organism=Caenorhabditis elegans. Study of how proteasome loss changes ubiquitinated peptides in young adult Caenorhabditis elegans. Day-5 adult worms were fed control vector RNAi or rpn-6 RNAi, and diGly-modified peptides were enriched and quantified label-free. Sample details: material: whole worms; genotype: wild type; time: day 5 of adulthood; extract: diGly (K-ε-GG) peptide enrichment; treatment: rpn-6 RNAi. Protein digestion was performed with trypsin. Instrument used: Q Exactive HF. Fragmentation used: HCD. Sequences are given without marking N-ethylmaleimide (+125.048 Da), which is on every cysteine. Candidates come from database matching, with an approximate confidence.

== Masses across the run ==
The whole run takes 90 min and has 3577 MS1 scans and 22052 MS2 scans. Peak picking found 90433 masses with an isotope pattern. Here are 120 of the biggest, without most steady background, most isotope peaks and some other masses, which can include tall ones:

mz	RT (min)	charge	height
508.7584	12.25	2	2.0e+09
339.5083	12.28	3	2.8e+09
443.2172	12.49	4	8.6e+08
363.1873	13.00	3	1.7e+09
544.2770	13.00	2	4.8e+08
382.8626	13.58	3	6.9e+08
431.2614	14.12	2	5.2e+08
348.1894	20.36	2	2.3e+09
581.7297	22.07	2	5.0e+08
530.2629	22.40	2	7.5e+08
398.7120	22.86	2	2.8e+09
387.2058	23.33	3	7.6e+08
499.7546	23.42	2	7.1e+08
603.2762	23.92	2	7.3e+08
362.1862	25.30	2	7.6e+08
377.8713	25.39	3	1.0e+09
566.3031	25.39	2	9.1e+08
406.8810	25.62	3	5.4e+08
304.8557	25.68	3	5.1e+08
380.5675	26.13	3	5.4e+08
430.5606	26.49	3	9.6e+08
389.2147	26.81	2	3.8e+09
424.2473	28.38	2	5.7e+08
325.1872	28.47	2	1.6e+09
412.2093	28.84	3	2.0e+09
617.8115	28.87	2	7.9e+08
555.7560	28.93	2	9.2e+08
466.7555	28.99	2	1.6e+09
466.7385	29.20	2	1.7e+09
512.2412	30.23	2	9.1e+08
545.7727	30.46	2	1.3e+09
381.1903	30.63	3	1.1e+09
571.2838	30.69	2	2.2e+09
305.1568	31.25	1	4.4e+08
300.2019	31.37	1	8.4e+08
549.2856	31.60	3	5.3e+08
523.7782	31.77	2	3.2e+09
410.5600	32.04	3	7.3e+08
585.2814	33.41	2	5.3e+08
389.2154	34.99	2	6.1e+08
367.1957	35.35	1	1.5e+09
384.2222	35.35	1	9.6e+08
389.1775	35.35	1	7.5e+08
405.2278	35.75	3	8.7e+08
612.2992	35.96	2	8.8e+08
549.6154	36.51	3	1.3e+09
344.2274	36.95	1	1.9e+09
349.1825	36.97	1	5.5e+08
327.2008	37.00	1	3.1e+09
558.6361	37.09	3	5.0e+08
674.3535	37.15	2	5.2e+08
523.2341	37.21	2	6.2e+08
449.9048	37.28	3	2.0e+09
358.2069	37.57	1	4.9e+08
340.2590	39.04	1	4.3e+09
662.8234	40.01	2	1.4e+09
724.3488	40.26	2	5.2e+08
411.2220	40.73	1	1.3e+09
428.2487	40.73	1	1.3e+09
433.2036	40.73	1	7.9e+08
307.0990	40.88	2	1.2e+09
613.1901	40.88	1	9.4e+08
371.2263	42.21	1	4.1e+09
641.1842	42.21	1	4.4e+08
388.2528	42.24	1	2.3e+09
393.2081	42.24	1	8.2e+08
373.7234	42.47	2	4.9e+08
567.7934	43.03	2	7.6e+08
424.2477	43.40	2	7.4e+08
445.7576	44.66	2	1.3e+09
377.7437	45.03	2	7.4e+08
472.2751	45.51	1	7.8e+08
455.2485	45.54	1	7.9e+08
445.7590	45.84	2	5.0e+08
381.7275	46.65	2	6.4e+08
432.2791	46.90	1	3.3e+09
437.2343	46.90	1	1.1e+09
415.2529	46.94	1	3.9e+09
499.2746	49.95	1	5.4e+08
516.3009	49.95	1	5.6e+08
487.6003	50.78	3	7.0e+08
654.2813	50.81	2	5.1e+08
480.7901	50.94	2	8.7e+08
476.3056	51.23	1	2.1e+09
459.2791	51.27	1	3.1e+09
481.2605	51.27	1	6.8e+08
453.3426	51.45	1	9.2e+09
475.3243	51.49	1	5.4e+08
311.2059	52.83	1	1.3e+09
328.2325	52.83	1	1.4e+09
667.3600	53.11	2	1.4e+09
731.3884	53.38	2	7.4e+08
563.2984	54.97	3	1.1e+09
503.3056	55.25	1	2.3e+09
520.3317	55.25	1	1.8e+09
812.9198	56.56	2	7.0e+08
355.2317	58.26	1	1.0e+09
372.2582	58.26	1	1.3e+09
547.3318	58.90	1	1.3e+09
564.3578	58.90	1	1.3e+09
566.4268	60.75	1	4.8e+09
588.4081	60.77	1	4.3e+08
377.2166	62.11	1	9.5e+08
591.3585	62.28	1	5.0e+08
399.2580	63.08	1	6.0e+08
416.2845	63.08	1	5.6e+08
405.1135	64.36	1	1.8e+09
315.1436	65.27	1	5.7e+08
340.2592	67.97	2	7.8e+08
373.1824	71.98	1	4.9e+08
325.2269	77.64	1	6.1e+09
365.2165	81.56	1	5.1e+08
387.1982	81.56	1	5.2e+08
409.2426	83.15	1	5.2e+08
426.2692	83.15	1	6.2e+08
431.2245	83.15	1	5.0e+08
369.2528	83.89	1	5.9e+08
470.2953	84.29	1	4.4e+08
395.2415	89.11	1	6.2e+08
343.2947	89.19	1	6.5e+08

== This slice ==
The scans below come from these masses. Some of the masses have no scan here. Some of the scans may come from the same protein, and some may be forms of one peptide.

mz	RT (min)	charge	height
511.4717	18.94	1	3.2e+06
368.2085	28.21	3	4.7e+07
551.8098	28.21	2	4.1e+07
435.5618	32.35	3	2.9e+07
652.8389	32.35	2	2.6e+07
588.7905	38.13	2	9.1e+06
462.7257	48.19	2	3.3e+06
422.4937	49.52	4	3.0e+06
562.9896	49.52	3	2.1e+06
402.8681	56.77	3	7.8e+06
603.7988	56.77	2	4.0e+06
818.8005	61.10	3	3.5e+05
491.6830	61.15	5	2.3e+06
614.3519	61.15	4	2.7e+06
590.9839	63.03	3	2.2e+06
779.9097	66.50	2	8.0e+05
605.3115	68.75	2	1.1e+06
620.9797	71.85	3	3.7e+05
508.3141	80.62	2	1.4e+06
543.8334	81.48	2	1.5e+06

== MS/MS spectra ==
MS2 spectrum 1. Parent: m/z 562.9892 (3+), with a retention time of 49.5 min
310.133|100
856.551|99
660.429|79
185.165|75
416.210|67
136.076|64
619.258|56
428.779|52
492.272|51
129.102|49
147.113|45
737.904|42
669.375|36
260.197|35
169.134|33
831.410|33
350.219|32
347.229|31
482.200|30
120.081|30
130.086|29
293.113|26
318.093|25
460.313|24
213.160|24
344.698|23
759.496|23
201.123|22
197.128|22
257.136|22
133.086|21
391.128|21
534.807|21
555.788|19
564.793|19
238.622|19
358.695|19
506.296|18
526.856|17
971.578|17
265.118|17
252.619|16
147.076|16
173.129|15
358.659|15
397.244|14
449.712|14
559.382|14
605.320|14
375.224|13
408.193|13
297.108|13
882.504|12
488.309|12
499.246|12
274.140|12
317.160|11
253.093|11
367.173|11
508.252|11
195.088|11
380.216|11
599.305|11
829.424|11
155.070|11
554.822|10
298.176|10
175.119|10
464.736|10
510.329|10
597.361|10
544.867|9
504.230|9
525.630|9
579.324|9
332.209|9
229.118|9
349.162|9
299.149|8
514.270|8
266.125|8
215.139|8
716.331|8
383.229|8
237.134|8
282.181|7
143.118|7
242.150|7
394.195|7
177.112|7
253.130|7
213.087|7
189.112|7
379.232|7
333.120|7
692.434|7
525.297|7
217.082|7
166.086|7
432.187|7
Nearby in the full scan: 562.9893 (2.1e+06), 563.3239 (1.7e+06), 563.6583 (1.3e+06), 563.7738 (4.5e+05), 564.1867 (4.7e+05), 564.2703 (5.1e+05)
Peak assignments: 129.102 is y1-H2O, 130.086 is y1-NH3, 147.113 is y1, 169.134 is int(PV-CO), 173.129 is int(VT-CO), 185.165 is a2, 195.088 is int(HG), 197.128 is int(PV), 201.123 is int(VT), 213.087 is int(DP), 213.160 is b2, 237.134 is int(VH), 253.093 is int(HD), 260.197 is y2, 266.125 is int(HGA), 298.176 is int(PVT), 332.209 is b3-H2O, 347.229 is y3, 350.219 is b3, 358.695 is b7++, 367.173 is int(HGAT), 397.244 is int(PVTV), 416.210 is b8++, 428.779 is y8++, 460.313 is y4, 464.736 is b9++, 492.272 is y14+++, 510.329 is int(PVTVI), 514.270 is b10++, 525.297 is y15+++, 525.630 is y15+++ M+1, 554.822 is y10++, 555.788 is b11-H2O++, 559.382 is y5, 564.793 is b11++, 579.324 is b6, 597.361 is int(PVTVIS), 605.320 is b12-H2O++, 660.429 is y6, 669.375 is y13++, 737.904 is y14++, 759.496 is y7, 831.410 is b8, 856.551 is y8, 971.578 is y9
Best match: LVHGATHDPVTVISIK
Estimated confidence: firm

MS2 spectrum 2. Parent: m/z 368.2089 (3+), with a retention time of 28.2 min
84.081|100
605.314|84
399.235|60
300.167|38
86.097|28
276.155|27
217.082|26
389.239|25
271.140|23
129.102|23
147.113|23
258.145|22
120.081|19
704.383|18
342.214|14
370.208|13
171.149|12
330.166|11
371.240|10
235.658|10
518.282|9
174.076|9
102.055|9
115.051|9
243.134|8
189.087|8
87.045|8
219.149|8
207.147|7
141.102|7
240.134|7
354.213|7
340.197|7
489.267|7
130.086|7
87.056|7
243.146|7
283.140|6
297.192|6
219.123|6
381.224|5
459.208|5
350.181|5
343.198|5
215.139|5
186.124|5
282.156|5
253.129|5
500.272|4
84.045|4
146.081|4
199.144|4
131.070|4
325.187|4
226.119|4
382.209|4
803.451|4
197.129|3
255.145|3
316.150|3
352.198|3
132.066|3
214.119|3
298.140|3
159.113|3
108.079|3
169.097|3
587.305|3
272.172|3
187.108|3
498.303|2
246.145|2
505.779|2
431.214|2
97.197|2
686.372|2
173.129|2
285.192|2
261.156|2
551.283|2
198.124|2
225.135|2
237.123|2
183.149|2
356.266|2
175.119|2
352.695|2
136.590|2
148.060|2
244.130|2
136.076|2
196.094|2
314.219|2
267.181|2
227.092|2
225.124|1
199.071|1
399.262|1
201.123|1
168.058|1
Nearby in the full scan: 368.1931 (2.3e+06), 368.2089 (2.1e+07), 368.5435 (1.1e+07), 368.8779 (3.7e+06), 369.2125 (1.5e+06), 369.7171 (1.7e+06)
Peak assignments: 84.045 is imm E-H2O, 84.081 is imm K-NH3, 86.097 is imm L/I, 102.055 is imm E, 129.102 is y1-H2O, 130.086 is y1-NH3, 147.113 is y1, 159.113 is int(VS-CO), 169.097 is int(VS-H2O), 171.149 is int(VV-CO), 187.108 is int(VS), 189.087 is int(SE-CO), 199.071 is int(SE-H2O), 199.144 is int(VV), 215.139 is int(EI-CO), 217.082 is int(SE), 225.124 is int(EI-H2O), 243.134 is int(EI), 258.145 is y2-H2O, 272.172 is a2, 276.155 is y2, 282.156 is b2-H2O, 283.140 is b2-NH3, 298.140 is int(VSE-H2O), 300.167 is b2, 314.219 is int(K(gg)V-CO), 316.150 is int(VSE), 330.166 is int(SEI), 342.214 is int(K(gg)V), 352.695 is y6++, 371.240 is a3, 381.224 is b3-H2O, 382.209 is b3-NH3, 389.239 is y3, 399.235 is b3, 459.208 is int(SEIE), 498.303 is b4, 500.272 is y4-H2O, 518.282 is y4, 587.305 is y5-H2O, 605.314 is y5, 686.372 is y6-H2O, 704.383 is y6, 803.451 is y7
Best match: GK(gg)VVSEIEK
Estimated confidence: firm

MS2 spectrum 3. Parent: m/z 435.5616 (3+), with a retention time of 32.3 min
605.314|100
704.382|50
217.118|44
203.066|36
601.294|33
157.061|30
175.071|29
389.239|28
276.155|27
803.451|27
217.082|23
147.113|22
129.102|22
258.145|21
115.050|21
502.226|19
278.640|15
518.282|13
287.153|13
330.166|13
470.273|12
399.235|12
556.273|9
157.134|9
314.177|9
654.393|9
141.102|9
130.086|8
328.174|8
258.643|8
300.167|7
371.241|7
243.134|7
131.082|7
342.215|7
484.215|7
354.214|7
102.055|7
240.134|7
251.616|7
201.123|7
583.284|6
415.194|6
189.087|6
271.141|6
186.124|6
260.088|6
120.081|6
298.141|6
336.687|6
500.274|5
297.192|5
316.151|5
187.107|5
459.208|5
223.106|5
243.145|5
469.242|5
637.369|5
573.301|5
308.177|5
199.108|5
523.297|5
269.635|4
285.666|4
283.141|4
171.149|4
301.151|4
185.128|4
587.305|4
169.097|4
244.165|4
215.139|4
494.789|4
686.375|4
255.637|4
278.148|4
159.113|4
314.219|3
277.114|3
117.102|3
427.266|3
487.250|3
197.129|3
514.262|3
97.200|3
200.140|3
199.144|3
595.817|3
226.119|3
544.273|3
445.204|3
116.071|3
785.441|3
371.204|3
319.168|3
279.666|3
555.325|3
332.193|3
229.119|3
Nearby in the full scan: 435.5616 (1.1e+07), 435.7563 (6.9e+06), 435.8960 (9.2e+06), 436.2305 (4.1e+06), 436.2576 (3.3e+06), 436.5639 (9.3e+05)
Against scan 2, the neutral mass is about 202.06 Da heavier. Shared peaks include scan 2's y1, y2, y3, y4, y5, y6 and y7. Moved by the same mass: scan 2's b2 to 502.226 (b4 here), b3 to 601.294 (b5 here).
Peak assignments: 102.055 is imm E, 129.102 is y1-H2O, 130.086 is y1-NH3, 147.113 is y1, 159.113 is int(VS-CO), 169.097 is int(VS-H2O), 171.149 is int(VV-CO), 175.071 is a2, 187.107 is int(VS), 189.087 is int(SE-CO), 199.144 is int(VV), 203.066 is b2, 215.139 is int(EI-CO), 217.082 is int(SE), 243.134 is int(EI), 251.616 is b4++, 258.145 is y2-H2O, 260.088 is b3, 276.155 is y2, 298.141 is int(VSE-H2O), 300.167 is int(GK(gg)), 301.151 is b5++, 314.219 is int(K(gg)V-CO), 316.151 is int(VSE), 330.166 is int(SEI), 342.215 is int(K(gg)V), 389.239 is y3, 399.235 is int(GK(gg)V), 415.194 is int(DGK(gg)), 459.208 is int(SEIE), 484.215 is b4-H2O, 500.274 is y4-H2O, 502.226 is b4, 514.262 is int(DGK(gg)V), 518.282 is y4, 523.297 is y8++, 573.301 is a5, 583.284 is b5-H2O, 587.305 is y5-H2O, 601.294 is b5, 605.314 is y5, 686.375 is y6-H2O, 704.382 is y6, 785.441 is y7-H2O, 803.451 is y7
Best match: SDGK(gg)VVSEIEK
Estimated confidence: firm

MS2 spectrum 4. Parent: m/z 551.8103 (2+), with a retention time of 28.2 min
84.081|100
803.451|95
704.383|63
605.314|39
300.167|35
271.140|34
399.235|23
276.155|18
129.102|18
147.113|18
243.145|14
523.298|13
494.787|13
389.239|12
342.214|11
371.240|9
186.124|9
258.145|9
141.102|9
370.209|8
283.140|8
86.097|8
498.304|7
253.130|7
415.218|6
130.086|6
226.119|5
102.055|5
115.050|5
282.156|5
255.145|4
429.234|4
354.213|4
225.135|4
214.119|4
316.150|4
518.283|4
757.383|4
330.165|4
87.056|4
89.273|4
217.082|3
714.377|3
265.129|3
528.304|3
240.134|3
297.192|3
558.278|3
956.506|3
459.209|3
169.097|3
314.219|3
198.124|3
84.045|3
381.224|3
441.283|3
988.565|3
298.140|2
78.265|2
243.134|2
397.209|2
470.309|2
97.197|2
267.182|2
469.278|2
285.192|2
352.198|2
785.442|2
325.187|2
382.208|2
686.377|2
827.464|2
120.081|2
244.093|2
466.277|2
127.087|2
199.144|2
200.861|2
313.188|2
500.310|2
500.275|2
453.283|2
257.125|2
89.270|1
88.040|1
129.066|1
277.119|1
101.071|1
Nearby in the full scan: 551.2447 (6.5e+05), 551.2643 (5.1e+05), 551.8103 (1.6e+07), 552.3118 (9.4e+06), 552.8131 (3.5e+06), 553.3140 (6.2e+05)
The same neutral mass as scan 2, in a different charge state and at about the same time. Shared peaks include that scan's b4, y1, y2, y3, y4, y5, y6 and y7.
Peak assignments: 84.045 is imm E-H2O, 84.081 is imm K-NH3, 86.097 is imm L/I, 102.055 is imm E, 129.102 is y1-H2O, 130.086 is y1-NH3, 147.113 is y1, 199.144 is int(VV), 217.082 is int(SE), 243.134 is int(EI), 258.145 is y2-H2O, 276.155 is y2, 282.156 is b2-H2O, 283.140 is b2-NH3, 298.140 is int(VSE-H2O), 300.167 is b2, 314.219 is int(K(gg)V-CO), 316.150 is int(VSE), 330.165 is int(SEI), 342.214 is int(K(gg)V), 371.240 is a3, 381.224 is b3-H2O, 382.208 is b3-NH3, 389.239 is y3, 399.235 is b3, 415.218 is int(VVSE), 429.234 is int(VSEI), 441.283 is int(K(gg)VV), 459.209 is int(SEIE), 470.309 is a4, 498.304 is b4, 500.275 is y4-H2O, 518.283 is y4, 523.298 is y8++, 605.314 is y5, 686.377 is y6-H2O, 704.383 is y6, 714.377 is b6, 785.442 is y7-H2O, 803.451 is y7, 827.464 is b7, 956.506 is b8
Best match: GK(gg)VVSEIEK
Estimated confidence: firm

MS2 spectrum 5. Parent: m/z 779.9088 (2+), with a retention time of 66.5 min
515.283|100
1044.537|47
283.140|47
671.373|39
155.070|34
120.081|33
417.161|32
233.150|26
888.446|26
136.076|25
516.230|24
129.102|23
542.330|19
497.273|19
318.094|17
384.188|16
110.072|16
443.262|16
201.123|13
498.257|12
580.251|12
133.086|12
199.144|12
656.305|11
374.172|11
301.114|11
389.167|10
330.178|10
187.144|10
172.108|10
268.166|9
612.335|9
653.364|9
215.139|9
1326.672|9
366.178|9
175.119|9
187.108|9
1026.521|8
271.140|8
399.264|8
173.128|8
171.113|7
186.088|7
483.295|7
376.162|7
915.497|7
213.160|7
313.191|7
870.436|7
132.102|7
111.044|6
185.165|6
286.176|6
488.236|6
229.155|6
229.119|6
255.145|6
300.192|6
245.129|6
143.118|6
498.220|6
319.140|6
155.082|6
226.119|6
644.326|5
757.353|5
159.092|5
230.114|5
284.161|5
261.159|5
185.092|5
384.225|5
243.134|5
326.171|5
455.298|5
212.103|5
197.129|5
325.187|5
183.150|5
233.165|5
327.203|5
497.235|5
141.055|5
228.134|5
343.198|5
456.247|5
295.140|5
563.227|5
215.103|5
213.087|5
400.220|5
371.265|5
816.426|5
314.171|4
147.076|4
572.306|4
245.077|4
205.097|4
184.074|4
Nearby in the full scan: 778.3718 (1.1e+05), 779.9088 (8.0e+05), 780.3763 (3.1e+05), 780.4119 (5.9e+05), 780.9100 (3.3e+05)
Peak assignments: 120.081 is imm F, 132.102 is y1, 215.139 is y2-H2O, 233.150 is y2, 283.140 is int(PGQ), 326.171 is int(VEP), 330.178 is b2, 343.198 is y3-H2O, 374.172 is int(EPF), 384.188 is int(PGQT), 400.220 is y4-H2O, 443.262 is b3, 455.298 is int(K(gg)LV), 497.273 is y5-H2O, 498.257 is y5-NH3, 515.283 is y5, 542.330 is b4, 644.326 is y6, 653.364 is b5-H2O, 656.305 is int(PFEPGQ), 671.373 is b5, 870.436 is y8-H2O, 888.446 is y8, 915.497 is b7, 1026.521 is b8-H2O, 1044.537 is b8, 1326.672 is b11
Best match: SK(gg)LVEPFEPGQTL
Estimated confidence: firm

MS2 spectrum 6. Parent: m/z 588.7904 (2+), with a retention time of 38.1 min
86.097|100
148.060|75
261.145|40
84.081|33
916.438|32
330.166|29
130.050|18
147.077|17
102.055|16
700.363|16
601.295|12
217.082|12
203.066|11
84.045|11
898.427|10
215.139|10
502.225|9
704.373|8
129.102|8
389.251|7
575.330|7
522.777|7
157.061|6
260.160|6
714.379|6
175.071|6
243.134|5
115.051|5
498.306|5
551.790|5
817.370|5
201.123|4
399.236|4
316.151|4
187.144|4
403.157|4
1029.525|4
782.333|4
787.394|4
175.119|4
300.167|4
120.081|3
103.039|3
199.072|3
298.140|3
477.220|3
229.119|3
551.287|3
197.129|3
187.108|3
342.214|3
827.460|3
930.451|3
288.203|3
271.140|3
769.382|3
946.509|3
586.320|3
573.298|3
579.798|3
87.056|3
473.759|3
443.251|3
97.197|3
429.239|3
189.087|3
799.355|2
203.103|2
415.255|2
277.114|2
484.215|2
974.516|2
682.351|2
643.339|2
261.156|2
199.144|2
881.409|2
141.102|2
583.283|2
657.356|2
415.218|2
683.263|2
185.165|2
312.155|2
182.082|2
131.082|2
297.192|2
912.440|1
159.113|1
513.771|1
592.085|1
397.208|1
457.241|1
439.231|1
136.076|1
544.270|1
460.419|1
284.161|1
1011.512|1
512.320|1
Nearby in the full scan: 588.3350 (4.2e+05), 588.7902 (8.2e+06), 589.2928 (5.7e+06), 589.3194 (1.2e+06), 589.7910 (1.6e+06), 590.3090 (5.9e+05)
Relative to scan 3, the neutral mass is about 128.10 Da lighter. The peaks in common include scan 3's b2, b4 and b5. Moved by the same mass: scan 3's y2 to 148.060 (y1 here), y3 to 261.145 (y2 here), y5 to 477.220 (y4 here).
Peak assignments: 84.045 is imm E-H2O, 86.097 is imm L/I, 102.055 is imm E, 130.050 is y1-H2O, 148.060 is y1, 159.113 is int(VS-CO), 175.071 is a2, 187.108 is int(VS), 189.087 is int(SE-CO), 199.072 is int(SE-H2O), 199.144 is int(VV), 203.066 is b2, 217.082 is int(SE), 243.134 is y2-H2O, 261.145 is y2, 298.140 is int(VSE-H2O), 300.167 is int(GK(gg)), 312.155 is int(SEI-H2O), 316.151 is int(VSE), 330.166 is int(SEI), 342.214 is int(K(gg)V), 399.236 is int(GK(gg)V), 415.218 is int(VVSE), 477.220 is y4, 484.215 is b4-H2O, 498.306 is int(GK(gg)VV), 502.225 is b4, 573.298 is a5, 583.283 is b5-H2O, 601.295 is b5, 682.351 is b6-H2O, 700.363 is b6, 769.382 is b7-H2O, 787.394 is b7, 898.427 is b8-H2O, 916.438 is b8, 974.516 is y8, 1011.512 is b9-H2O, 1029.525 is b9
Best match: SDGK(gg)VVSEIE
Estimated confidence: firm

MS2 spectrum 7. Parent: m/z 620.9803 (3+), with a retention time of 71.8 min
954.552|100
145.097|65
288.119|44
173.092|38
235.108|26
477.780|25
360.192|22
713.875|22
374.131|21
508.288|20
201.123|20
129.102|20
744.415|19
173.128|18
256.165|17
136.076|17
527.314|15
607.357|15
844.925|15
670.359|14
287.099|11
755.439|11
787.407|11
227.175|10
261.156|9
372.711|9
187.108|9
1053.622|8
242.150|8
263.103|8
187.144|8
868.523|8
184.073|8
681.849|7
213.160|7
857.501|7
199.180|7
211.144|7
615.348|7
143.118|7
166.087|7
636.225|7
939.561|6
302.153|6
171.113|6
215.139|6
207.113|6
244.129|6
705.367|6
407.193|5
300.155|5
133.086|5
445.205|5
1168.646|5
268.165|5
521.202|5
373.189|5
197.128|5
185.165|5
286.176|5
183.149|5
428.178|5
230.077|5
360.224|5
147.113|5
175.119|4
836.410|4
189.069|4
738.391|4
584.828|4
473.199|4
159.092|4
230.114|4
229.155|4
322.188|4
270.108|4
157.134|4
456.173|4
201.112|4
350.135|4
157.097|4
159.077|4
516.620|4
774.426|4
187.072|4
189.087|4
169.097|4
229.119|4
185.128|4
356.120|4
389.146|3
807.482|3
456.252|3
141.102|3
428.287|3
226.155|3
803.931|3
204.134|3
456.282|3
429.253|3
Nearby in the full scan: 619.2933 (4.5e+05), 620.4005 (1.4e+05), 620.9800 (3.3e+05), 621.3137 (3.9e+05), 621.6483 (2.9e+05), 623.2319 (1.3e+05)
Peak assignments: 145.097 is a2, 159.077 is int(AD-CO), 166.087 is y1, 169.097 is int(VS-H2O), 173.092 is b2, 183.149 is int(PL-CO), 187.072 is int(AD), 187.108 is int(VS), 197.128 is int(VP), 207.113 is int(FS-CO), 211.144 is int(PL), 230.077 is int(ND), 235.108 is int(FS), 263.103 is int(DF), 268.165 is int(VSV-H2O), 270.108 is b3-H2O, 286.176 is int(VSV), 287.099 is int(GND), 288.119 is b3, 322.188 is y2, 350.135 is int(DFS), 372.711 is y6++, 374.131 is int(SGND), 429.253 is y7++, 477.780 is y8++, 508.288 is y4, 527.314 is y9++, 584.828 is y10++, 607.357 is y5, 670.359 is y12++, 705.367 is y13-NH3++, 713.875 is y13++, 744.415 is y6, 787.407 is y14++, 836.410 is y15-NH3++, 844.925 is y15++, 857.501 is y7, 954.552 is y8, 1053.622 is y9, 1168.646 is y10
Best match: TADFSGNDVPLHVSVRF
Estimated confidence: firm

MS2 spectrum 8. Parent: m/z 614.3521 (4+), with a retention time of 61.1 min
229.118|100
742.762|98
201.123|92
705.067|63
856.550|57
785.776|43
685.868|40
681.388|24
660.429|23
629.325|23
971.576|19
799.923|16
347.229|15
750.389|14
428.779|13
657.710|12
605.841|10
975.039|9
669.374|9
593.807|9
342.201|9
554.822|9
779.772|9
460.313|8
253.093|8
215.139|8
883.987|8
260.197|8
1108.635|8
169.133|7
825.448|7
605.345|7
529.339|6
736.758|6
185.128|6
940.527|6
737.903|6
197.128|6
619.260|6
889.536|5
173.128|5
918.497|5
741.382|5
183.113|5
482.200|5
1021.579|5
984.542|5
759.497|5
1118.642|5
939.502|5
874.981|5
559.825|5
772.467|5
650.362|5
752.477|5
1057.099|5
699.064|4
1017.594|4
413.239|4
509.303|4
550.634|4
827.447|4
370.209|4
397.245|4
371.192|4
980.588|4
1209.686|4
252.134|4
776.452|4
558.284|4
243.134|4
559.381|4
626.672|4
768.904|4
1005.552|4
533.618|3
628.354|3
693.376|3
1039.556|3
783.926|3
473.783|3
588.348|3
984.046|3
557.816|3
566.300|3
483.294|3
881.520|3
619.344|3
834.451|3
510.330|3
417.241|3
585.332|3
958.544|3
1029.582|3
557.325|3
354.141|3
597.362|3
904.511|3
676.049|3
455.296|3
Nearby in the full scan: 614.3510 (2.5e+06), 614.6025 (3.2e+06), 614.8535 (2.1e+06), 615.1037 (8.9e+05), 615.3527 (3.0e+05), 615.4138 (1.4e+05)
Relative to scan 1, the neutral mass is about 767.43 Da heavier. The peaks in common include that scan's y6, y7, y8, y8++, y9, y10++, y13++ and y14++. Shifted by that mass, divided by the ion's charge: scan 1's b2 to 980.588 (b10 here), b8++ to 799.923 (b16++ here).
Peak assignments: 169.133 is int(PV-CO), 185.128 is int(IA), 197.128 is int(PV), 201.123 is a2, 215.139 is int(EI-CO), 229.118 is b2, 243.134 is int(EI), 253.093 is int(HD), 260.197 is y2, 342.201 is b3, 347.229 is y3, 354.141 is int(THD), 397.245 is int(PVTV), 413.239 is b4, 428.779 is y8++, 460.313 is y4, 510.330 is int(PVTVI), 533.618 is b16+++, 554.822 is y10++, 557.325 is y22++++, 559.381 is y5, 597.362 is int(PVTVIS), 605.345 is y11++, 605.841 is y11++ M+1, 657.710 is y19+++, 660.429 is y6, 669.374 is y13++, 681.388 is y20+++, 705.067 is y21+++, 737.903 is y14++, 742.762 is y22+++, 759.497 is y7, 785.776 is y23+++, 799.923 is b16++, 856.550 is y8, 881.520 is b9, 939.502 is b19-H2O++, 971.576 is y9, 980.588 is b10, 1021.579 is y20++, 1057.099 is y21++, 1108.635 is y10, 1209.686 is y11
Best match: VEIAAGARLVHGATHDPVTVISIK
Estimated confidence: firm

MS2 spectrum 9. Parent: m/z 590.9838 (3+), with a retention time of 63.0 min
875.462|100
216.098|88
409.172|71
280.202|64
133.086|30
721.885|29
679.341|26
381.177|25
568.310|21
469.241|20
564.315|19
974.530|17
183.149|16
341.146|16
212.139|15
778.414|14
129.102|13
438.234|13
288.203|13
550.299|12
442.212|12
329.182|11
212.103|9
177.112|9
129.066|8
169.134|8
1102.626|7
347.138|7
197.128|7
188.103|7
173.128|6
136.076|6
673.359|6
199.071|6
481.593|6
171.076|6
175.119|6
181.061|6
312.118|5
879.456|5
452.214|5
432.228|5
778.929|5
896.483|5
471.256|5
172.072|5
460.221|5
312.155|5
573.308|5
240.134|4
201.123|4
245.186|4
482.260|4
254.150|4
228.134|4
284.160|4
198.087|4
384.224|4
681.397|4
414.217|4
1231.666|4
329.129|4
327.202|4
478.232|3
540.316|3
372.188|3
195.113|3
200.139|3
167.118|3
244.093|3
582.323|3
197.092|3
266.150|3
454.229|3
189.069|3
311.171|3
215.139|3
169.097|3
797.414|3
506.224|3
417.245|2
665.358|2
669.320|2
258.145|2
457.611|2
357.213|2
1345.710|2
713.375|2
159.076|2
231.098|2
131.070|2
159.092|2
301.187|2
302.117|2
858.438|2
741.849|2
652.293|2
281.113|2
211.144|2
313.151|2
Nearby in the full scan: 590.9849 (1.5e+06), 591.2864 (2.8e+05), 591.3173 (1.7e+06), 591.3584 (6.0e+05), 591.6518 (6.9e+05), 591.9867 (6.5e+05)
Peak assignments: 169.134 is int(VP-CO), 175.119 is y1, 183.149 is int(LP-CO), 188.103 is a2, 197.128 is int(VP), 198.087 is b2-H2O, 199.071 is b2-NH3, 200.139 is int(NL-CO), 211.144 is int(LP), 212.103 is int(PN), 216.098 is b2, 228.134 is int(NL), 240.134 is int(EK-H2O), 244.093 is int(NE), 258.145 is int(EK), 288.203 is y2, 301.187 is a3, 311.171 is b3-H2O, 312.155 is b3-NH3, 329.182 is b3, 341.146 is int(PNE), 357.213 is int(EKV), 372.188 is int(NEK), 417.245 is y3, 438.234 is y7++, 454.229 is int(LPNE), 469.241 is int(PNEK), 471.256 is int(NEKV), 481.593 is y12+++, 564.315 is y4, 568.310 is int(PNEKV), 652.293 is b6-NH3, 665.358 is int(PNEKVP), 669.320 is b6, 673.359 is y11++, 679.341 is y5, 713.375 is y12-NH3++, 721.885 is y12++, 778.414 is y6, 797.414 is b7, 858.438 is y7-NH3, 875.462 is y7, 879.456 is b8-NH3, 896.483 is b8, 974.530 is y8, 1102.626 is y9, 1231.666 is y10, 1345.710 is y11
Best match: TNLPNEKVPVDFEIR
Estimated confidence: firm

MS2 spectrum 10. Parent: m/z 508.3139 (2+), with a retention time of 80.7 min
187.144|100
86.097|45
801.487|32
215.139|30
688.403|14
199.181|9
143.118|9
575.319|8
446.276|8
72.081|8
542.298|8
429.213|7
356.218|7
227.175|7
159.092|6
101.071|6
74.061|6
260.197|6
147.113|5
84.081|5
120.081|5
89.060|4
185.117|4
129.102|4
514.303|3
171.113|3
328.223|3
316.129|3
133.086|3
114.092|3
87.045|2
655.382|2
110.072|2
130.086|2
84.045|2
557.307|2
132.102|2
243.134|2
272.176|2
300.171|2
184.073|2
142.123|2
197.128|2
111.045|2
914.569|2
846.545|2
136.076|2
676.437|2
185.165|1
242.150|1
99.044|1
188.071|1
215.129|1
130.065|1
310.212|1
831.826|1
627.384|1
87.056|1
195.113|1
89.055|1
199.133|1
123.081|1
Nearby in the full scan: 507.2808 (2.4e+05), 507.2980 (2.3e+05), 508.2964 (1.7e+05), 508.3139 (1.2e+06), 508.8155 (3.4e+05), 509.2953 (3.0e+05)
Peak assignments: 74.061 is a1, 84.045 is imm E-H2O, 84.081 is imm K-NH3, 86.097 is imm L/I, 129.102 is y1-H2O, 130.086 is y1-NH3, 147.113 is y1, 159.092 is imm W, 187.144 is a2, 197.128 is b2-H2O, 199.181 is int(LL-CO), 215.139 is b2, 227.175 is int(LL), 243.134 is int(LE), 260.197 is y2, 272.176 is int(WI-CO), 300.171 is int(WI), 310.212 is b3-H2O, 316.129 is int(EW), 328.223 is b3, 356.218 is int(LLE), 429.213 is int(LEW), 446.276 is y3, 542.298 is int(LLEW), 557.307 is y4-H2O, 575.319 is y4, 688.403 is y5, 801.487 is y6, 914.569 is y7
Best match: TLLLEWIK
Estimated confidence: firm

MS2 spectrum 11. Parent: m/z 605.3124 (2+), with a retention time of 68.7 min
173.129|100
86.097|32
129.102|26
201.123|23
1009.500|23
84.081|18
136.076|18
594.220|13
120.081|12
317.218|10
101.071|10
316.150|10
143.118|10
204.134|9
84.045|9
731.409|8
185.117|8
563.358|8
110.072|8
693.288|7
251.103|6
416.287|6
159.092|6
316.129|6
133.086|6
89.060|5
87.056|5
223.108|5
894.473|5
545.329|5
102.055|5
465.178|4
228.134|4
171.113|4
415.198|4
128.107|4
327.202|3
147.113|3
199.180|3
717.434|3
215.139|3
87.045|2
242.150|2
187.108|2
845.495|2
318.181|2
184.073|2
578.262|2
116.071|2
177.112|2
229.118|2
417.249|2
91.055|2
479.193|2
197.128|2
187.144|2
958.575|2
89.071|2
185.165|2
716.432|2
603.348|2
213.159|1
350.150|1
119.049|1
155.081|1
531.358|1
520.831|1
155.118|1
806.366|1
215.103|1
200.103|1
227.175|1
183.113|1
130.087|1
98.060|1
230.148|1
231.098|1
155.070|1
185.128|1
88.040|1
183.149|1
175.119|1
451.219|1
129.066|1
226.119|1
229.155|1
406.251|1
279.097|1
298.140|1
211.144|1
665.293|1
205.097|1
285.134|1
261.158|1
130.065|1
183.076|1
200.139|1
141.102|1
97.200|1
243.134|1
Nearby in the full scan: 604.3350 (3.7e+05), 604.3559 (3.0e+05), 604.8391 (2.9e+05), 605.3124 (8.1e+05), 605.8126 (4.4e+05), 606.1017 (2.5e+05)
Peak assignments: 84.045 is imm E-H2O, 84.081 is imm K-NH3, 86.097 is imm L/I, 88.040 is imm D, 102.055 is imm E, 129.102 is y1-H2O, 130.087 is y1-NH3, 136.076 is imm Y, 143.118 is int(IG-CO), 147.113 is y1, 159.092 is imm W, 171.113 is int(IG), 173.129 is a2, 183.113 is b2-H2O, 185.165 is int(VI-CO), 187.108 is y2-NH3, 201.123 is b2, 204.134 is y2, 213.159 is int(VI), 215.103 is int(VD), 229.118 is int(EV), 251.103 is int(DY-CO), 279.097 is int(DY), 298.140 is b3-H2O, 316.129 is int(WE), 316.150 is b3, 317.218 is y3, 350.150 is int(YW), 415.198 is int(WEV), 416.287 is y4, 465.178 is int(DYW), 479.193 is int(YWE), 545.329 is y5, 578.262 is int(YWEV), 594.220 is int(DYWE), 665.293 is b5, 731.409 is y6, 894.473 is y7, 1009.500 is y8
Best match: TVDYWEVIGK
Estimated confidence: firm

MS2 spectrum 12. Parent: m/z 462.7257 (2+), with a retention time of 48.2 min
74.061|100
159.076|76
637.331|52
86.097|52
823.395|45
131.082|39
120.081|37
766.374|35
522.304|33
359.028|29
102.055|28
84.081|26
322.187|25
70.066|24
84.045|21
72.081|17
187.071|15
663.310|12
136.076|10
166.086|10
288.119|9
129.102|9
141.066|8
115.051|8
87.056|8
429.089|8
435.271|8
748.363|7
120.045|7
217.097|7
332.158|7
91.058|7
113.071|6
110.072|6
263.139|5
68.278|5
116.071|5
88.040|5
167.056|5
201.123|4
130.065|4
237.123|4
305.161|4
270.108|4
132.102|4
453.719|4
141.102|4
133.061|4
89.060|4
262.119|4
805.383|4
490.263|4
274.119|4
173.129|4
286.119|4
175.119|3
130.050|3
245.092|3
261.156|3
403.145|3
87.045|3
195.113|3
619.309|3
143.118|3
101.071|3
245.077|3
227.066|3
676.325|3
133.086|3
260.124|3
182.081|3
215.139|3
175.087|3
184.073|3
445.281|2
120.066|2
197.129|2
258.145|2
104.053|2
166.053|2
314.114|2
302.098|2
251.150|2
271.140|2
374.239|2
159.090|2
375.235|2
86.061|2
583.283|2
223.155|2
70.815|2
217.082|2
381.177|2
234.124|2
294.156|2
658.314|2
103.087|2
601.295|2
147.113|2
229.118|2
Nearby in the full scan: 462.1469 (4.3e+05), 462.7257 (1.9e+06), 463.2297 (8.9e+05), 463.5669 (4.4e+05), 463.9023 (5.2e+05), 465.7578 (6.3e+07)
Peak assignments: 74.061 is a1, 84.045 is imm E-H2O, 86.097 is imm L/I, 88.040 is imm D, 102.055 is imm E, 120.081 is imm F, 131.082 is a2, 141.066 is b2-H2O, 159.076 is b2, 166.086 is y1, 173.129 is int(SI-CO), 187.071 is int(GE), 201.123 is int(SI), 217.082 is int(ED-CO), 227.066 is int(ED-H2O), 245.077 is int(ED), 260.124 is a3, 270.108 is b3-H2O, 288.119 is b3, 302.098 is int(GED), 305.161 is y2-NH3, 322.187 is y2, 403.145 is b4, 435.271 is y3, 453.719 is precursor-H2O++, 522.304 is y4, 637.331 is y5, 748.363 is y6-H2O, 766.374 is y6, 805.383 is y7-H2O, 823.395 is y7
Best match: TGEDSIRF
Estimated confidence: firm

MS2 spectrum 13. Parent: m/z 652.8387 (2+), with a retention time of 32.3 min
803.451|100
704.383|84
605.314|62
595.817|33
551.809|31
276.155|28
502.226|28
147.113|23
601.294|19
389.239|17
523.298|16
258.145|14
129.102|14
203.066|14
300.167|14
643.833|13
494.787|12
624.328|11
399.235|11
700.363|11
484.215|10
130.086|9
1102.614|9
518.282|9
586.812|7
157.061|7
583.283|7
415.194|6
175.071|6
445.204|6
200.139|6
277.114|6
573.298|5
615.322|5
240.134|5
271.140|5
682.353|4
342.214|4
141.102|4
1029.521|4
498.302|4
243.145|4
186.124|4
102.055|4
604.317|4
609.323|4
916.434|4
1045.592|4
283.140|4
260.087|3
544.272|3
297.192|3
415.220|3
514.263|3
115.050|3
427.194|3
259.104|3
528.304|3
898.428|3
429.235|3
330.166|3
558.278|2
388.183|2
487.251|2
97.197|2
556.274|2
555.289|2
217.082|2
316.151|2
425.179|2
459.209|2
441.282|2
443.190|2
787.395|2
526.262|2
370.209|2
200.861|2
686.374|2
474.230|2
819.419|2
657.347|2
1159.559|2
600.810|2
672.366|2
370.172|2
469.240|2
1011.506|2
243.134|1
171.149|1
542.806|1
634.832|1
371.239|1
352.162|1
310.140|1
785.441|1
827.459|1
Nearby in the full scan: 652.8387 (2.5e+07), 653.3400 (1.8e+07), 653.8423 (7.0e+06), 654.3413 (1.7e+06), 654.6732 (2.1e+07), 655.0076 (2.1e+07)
Same neutral mass as scan 3, at another charge and at about the same time. The peaks in common include scan 3's y1, y2, y3, y4, y5, y6, y7 and y8++.
Peak assignments: 102.055 is imm E, 129.102 is y1-H2O, 130.086 is y1-NH3, 147.113 is y1, 175.071 is a2, 203.066 is b2, 217.082 is int(SE), 243.134 is int(EI), 258.145 is y2-H2O, 260.087 is b3, 276.155 is y2, 300.167 is int(GK(gg)), 316.151 is int(VSE), 330.166 is int(SEI), 342.214 is int(K(gg)V), 389.239 is y3, 399.235 is int(GK(gg)V), 415.194 is int(DGK(gg)), 415.220 is int(VVSE), 429.235 is int(VSEI), 441.282 is int(K(gg)VV), 459.209 is int(SEIE), 474.230 is a4, 484.215 is b4-H2O, 498.302 is int(GK(gg)VV), 502.226 is b4, 514.263 is int(DGK(gg)V), 518.282 is y4, 523.298 is y8++, 542.806 is y9-H2O++, 551.809 is y9++, 573.298 is a5, 583.283 is b5-H2O, 600.810 is y10-NH3++, 601.294 is b5, 605.314 is y5, 609.323 is y10++, 643.833 is precursor-H2O++, 672.366 is a6, 682.353 is b6-H2O, 686.374 is y6-H2O, 700.363 is b6, 704.383 is y6, 785.441 is y7-H2O, 787.395 is b7, 803.451 is y7, 898.428 is b8-H2O, 916.434 is b8, 1011.506 is b9-H2O, 1029.521 is b9, 1045.592 is y8, 1102.614 is y9
Best match: SDGK(gg)VVSEIEK
Estimated confidence: firm

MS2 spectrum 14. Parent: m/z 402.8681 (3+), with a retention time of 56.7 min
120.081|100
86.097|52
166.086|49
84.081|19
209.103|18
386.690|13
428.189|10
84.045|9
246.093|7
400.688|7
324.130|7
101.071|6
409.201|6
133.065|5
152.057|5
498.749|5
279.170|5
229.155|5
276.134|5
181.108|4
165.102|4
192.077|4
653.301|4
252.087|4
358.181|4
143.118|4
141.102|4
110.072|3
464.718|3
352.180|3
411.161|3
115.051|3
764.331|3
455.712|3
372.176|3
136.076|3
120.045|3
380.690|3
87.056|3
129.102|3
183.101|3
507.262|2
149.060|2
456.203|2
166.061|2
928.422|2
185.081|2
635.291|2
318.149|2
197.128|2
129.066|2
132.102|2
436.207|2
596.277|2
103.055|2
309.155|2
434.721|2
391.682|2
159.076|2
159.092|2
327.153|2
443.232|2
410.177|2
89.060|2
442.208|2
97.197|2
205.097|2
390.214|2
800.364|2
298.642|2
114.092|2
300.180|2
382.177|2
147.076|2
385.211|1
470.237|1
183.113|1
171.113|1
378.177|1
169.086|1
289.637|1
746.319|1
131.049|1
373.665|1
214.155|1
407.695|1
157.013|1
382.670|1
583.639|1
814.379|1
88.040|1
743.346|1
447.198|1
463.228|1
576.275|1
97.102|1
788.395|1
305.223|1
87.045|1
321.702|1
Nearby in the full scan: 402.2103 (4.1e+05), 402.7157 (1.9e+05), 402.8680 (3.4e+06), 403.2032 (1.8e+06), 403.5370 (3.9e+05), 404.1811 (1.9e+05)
Peak assignments: 84.045 is imm Q-NH3, 86.097 is imm L/I, 88.040 is imm D, 101.071 is imm Q, 110.072 is imm H, 120.081 is imm F, 166.086 is y1, 181.108 is a2, 209.103 is b2, 276.134 is int(FQ), 279.170 is y2, 318.149 is b5-H2O++, 324.130 is b3, 327.153 is b5++, 390.214 is int(K(gg)F), 391.682 is b6-H2O++, 400.688 is b6++, 411.161 is b4, 455.712 is b7-H2O++, 456.203 is b7-NH3++, 464.718 is b7++, 635.291 is b5-H2O, 653.301 is b5, 800.364 is b6, 928.422 is b7
Best match: AHDSK(gg)FQIF
Estimated confidence: firm

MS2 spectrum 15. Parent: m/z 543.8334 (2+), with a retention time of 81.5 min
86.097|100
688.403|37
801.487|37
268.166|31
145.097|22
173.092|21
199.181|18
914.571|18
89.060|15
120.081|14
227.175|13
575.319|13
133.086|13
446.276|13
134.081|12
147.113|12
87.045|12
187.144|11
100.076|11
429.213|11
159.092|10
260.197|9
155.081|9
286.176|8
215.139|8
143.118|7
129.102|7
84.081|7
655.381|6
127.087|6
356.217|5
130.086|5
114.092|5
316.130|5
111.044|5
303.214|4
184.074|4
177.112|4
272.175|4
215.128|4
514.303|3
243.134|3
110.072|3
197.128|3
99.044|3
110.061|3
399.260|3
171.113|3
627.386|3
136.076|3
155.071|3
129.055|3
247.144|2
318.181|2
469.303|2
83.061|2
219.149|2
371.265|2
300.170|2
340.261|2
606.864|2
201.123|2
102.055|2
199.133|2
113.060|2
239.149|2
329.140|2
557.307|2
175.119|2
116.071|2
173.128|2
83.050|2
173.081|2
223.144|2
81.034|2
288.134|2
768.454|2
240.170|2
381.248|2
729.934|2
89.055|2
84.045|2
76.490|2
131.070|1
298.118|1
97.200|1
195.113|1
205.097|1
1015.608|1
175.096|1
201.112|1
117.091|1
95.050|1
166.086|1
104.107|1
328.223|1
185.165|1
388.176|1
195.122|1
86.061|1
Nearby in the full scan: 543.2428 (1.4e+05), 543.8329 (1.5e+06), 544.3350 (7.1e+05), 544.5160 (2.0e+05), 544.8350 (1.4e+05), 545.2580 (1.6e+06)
Against scan 10, the neutral mass is about 71.04 Da heavier. Recurring here: that scan's y1, y2, y3, y4, y5, y6 and y7. Moved by the same mass: scan 10's b2 to 286.176 (b3 here), b3 to 399.260 (b4 here).
Peak assignments: 84.045 is imm E-H2O, 84.081 is imm K-NH3, 86.097 is imm L/I, 102.055 is imm E, 129.102 is y1-H2O, 130.086 is y1-NH3, 145.097 is a2, 147.113 is y1, 155.081 is b2-H2O, 159.092 is imm W, 173.092 is b2, 187.144 is int(TL-CO), 197.128 is int(TL-H2O), 199.181 is int(LL-CO), 215.139 is int(TL), 227.175 is int(LL), 243.134 is int(LE), 260.197 is y2, 268.166 is b3-H2O, 272.175 is int(WI-CO), 286.176 is b3, 288.134 is int(EW-CO), 298.118 is int(EW-H2O), 300.170 is int(WI), 316.130 is int(EW), 328.223 is int(TLL), 340.261 is int(LLL), 356.217 is int(LLE), 371.265 is a4, 381.248 is b4-H2O, 399.260 is b4, 429.213 is int(LEW), 446.276 is y3, 469.303 is int(LLLE), 557.307 is y4-H2O, 575.319 is y4, 688.403 is y5, 801.487 is y6, 914.571 is y7
Best match: ATLLLEWIK
Estimated confidence: firm

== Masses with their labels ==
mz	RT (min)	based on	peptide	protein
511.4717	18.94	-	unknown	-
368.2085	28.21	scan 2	GK(gg)VVSEIEK	rps-7
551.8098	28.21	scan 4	GK(gg)VVSEIEK	rps-7
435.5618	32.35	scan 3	SDGK(gg)VVSEIEK	rps-7
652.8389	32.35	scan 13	SDGK(gg)VVSEIEK	rps-7
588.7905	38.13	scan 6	SDGK(gg)VVSEIE	rps-7
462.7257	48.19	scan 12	TGEDSIRF	lec-2
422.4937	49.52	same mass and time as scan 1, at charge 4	LVHGATHDPVTVISIK	mif-2
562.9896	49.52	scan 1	LVHGATHDPVTVISIK	mif-2
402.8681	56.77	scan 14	AHDSK(gg)FQIF	lec-2
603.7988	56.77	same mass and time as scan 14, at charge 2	AHDSK(gg)FQIF	lec-2
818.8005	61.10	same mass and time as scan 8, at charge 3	VEIAAGARLVHGATHDPVTVISIK	mif-2
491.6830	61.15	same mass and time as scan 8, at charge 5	VEIAAGARLVHGATHDPVTVISIK	mif-2
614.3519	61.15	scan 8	VEIAAGARLVHGATHDPVTVISIK	mif-2
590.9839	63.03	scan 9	TNLPNEKVPVDFEIR	mif-2
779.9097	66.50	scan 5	SK(gg)LVEPFEPGQTL	lec-2
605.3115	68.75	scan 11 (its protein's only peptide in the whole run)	TVDYWEVIGK	nars-1 (rests on one peptide)
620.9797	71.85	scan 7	TADFSGNDVPLHVSVRF	lec-2
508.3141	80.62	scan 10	TLLLEWIK	cpn-3
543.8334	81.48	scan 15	ATLLLEWIK	cpn-3

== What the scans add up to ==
- Scans 1, 8 and 9: 3 peptides of MIF-like protein mif-2 (mif-2, Q18785). These scans cover residues 8-22 and 40-63 of its 120 residues.
- Scans 2, 3, 4, 6 and 13: 3 peptides of Small ribosomal subunit protein eS7 (rps-7, Q23312). These scans cover residues 11-21 of its 194 residues.
- Scans 5, 7, 12 and 14: 4 peptides of 32 kDa GBP (lec-2, Q20684). These scans cover residues 980-992, 998-1005, 1013-1029 and 1066-1074 of its 1245 residues.
- Scans 10 and 15: 2 peptides of Calponin-homology (CH) domain-containing protein (cpn-3, O01542). These scans cover residues 27-35 of its 142 residues.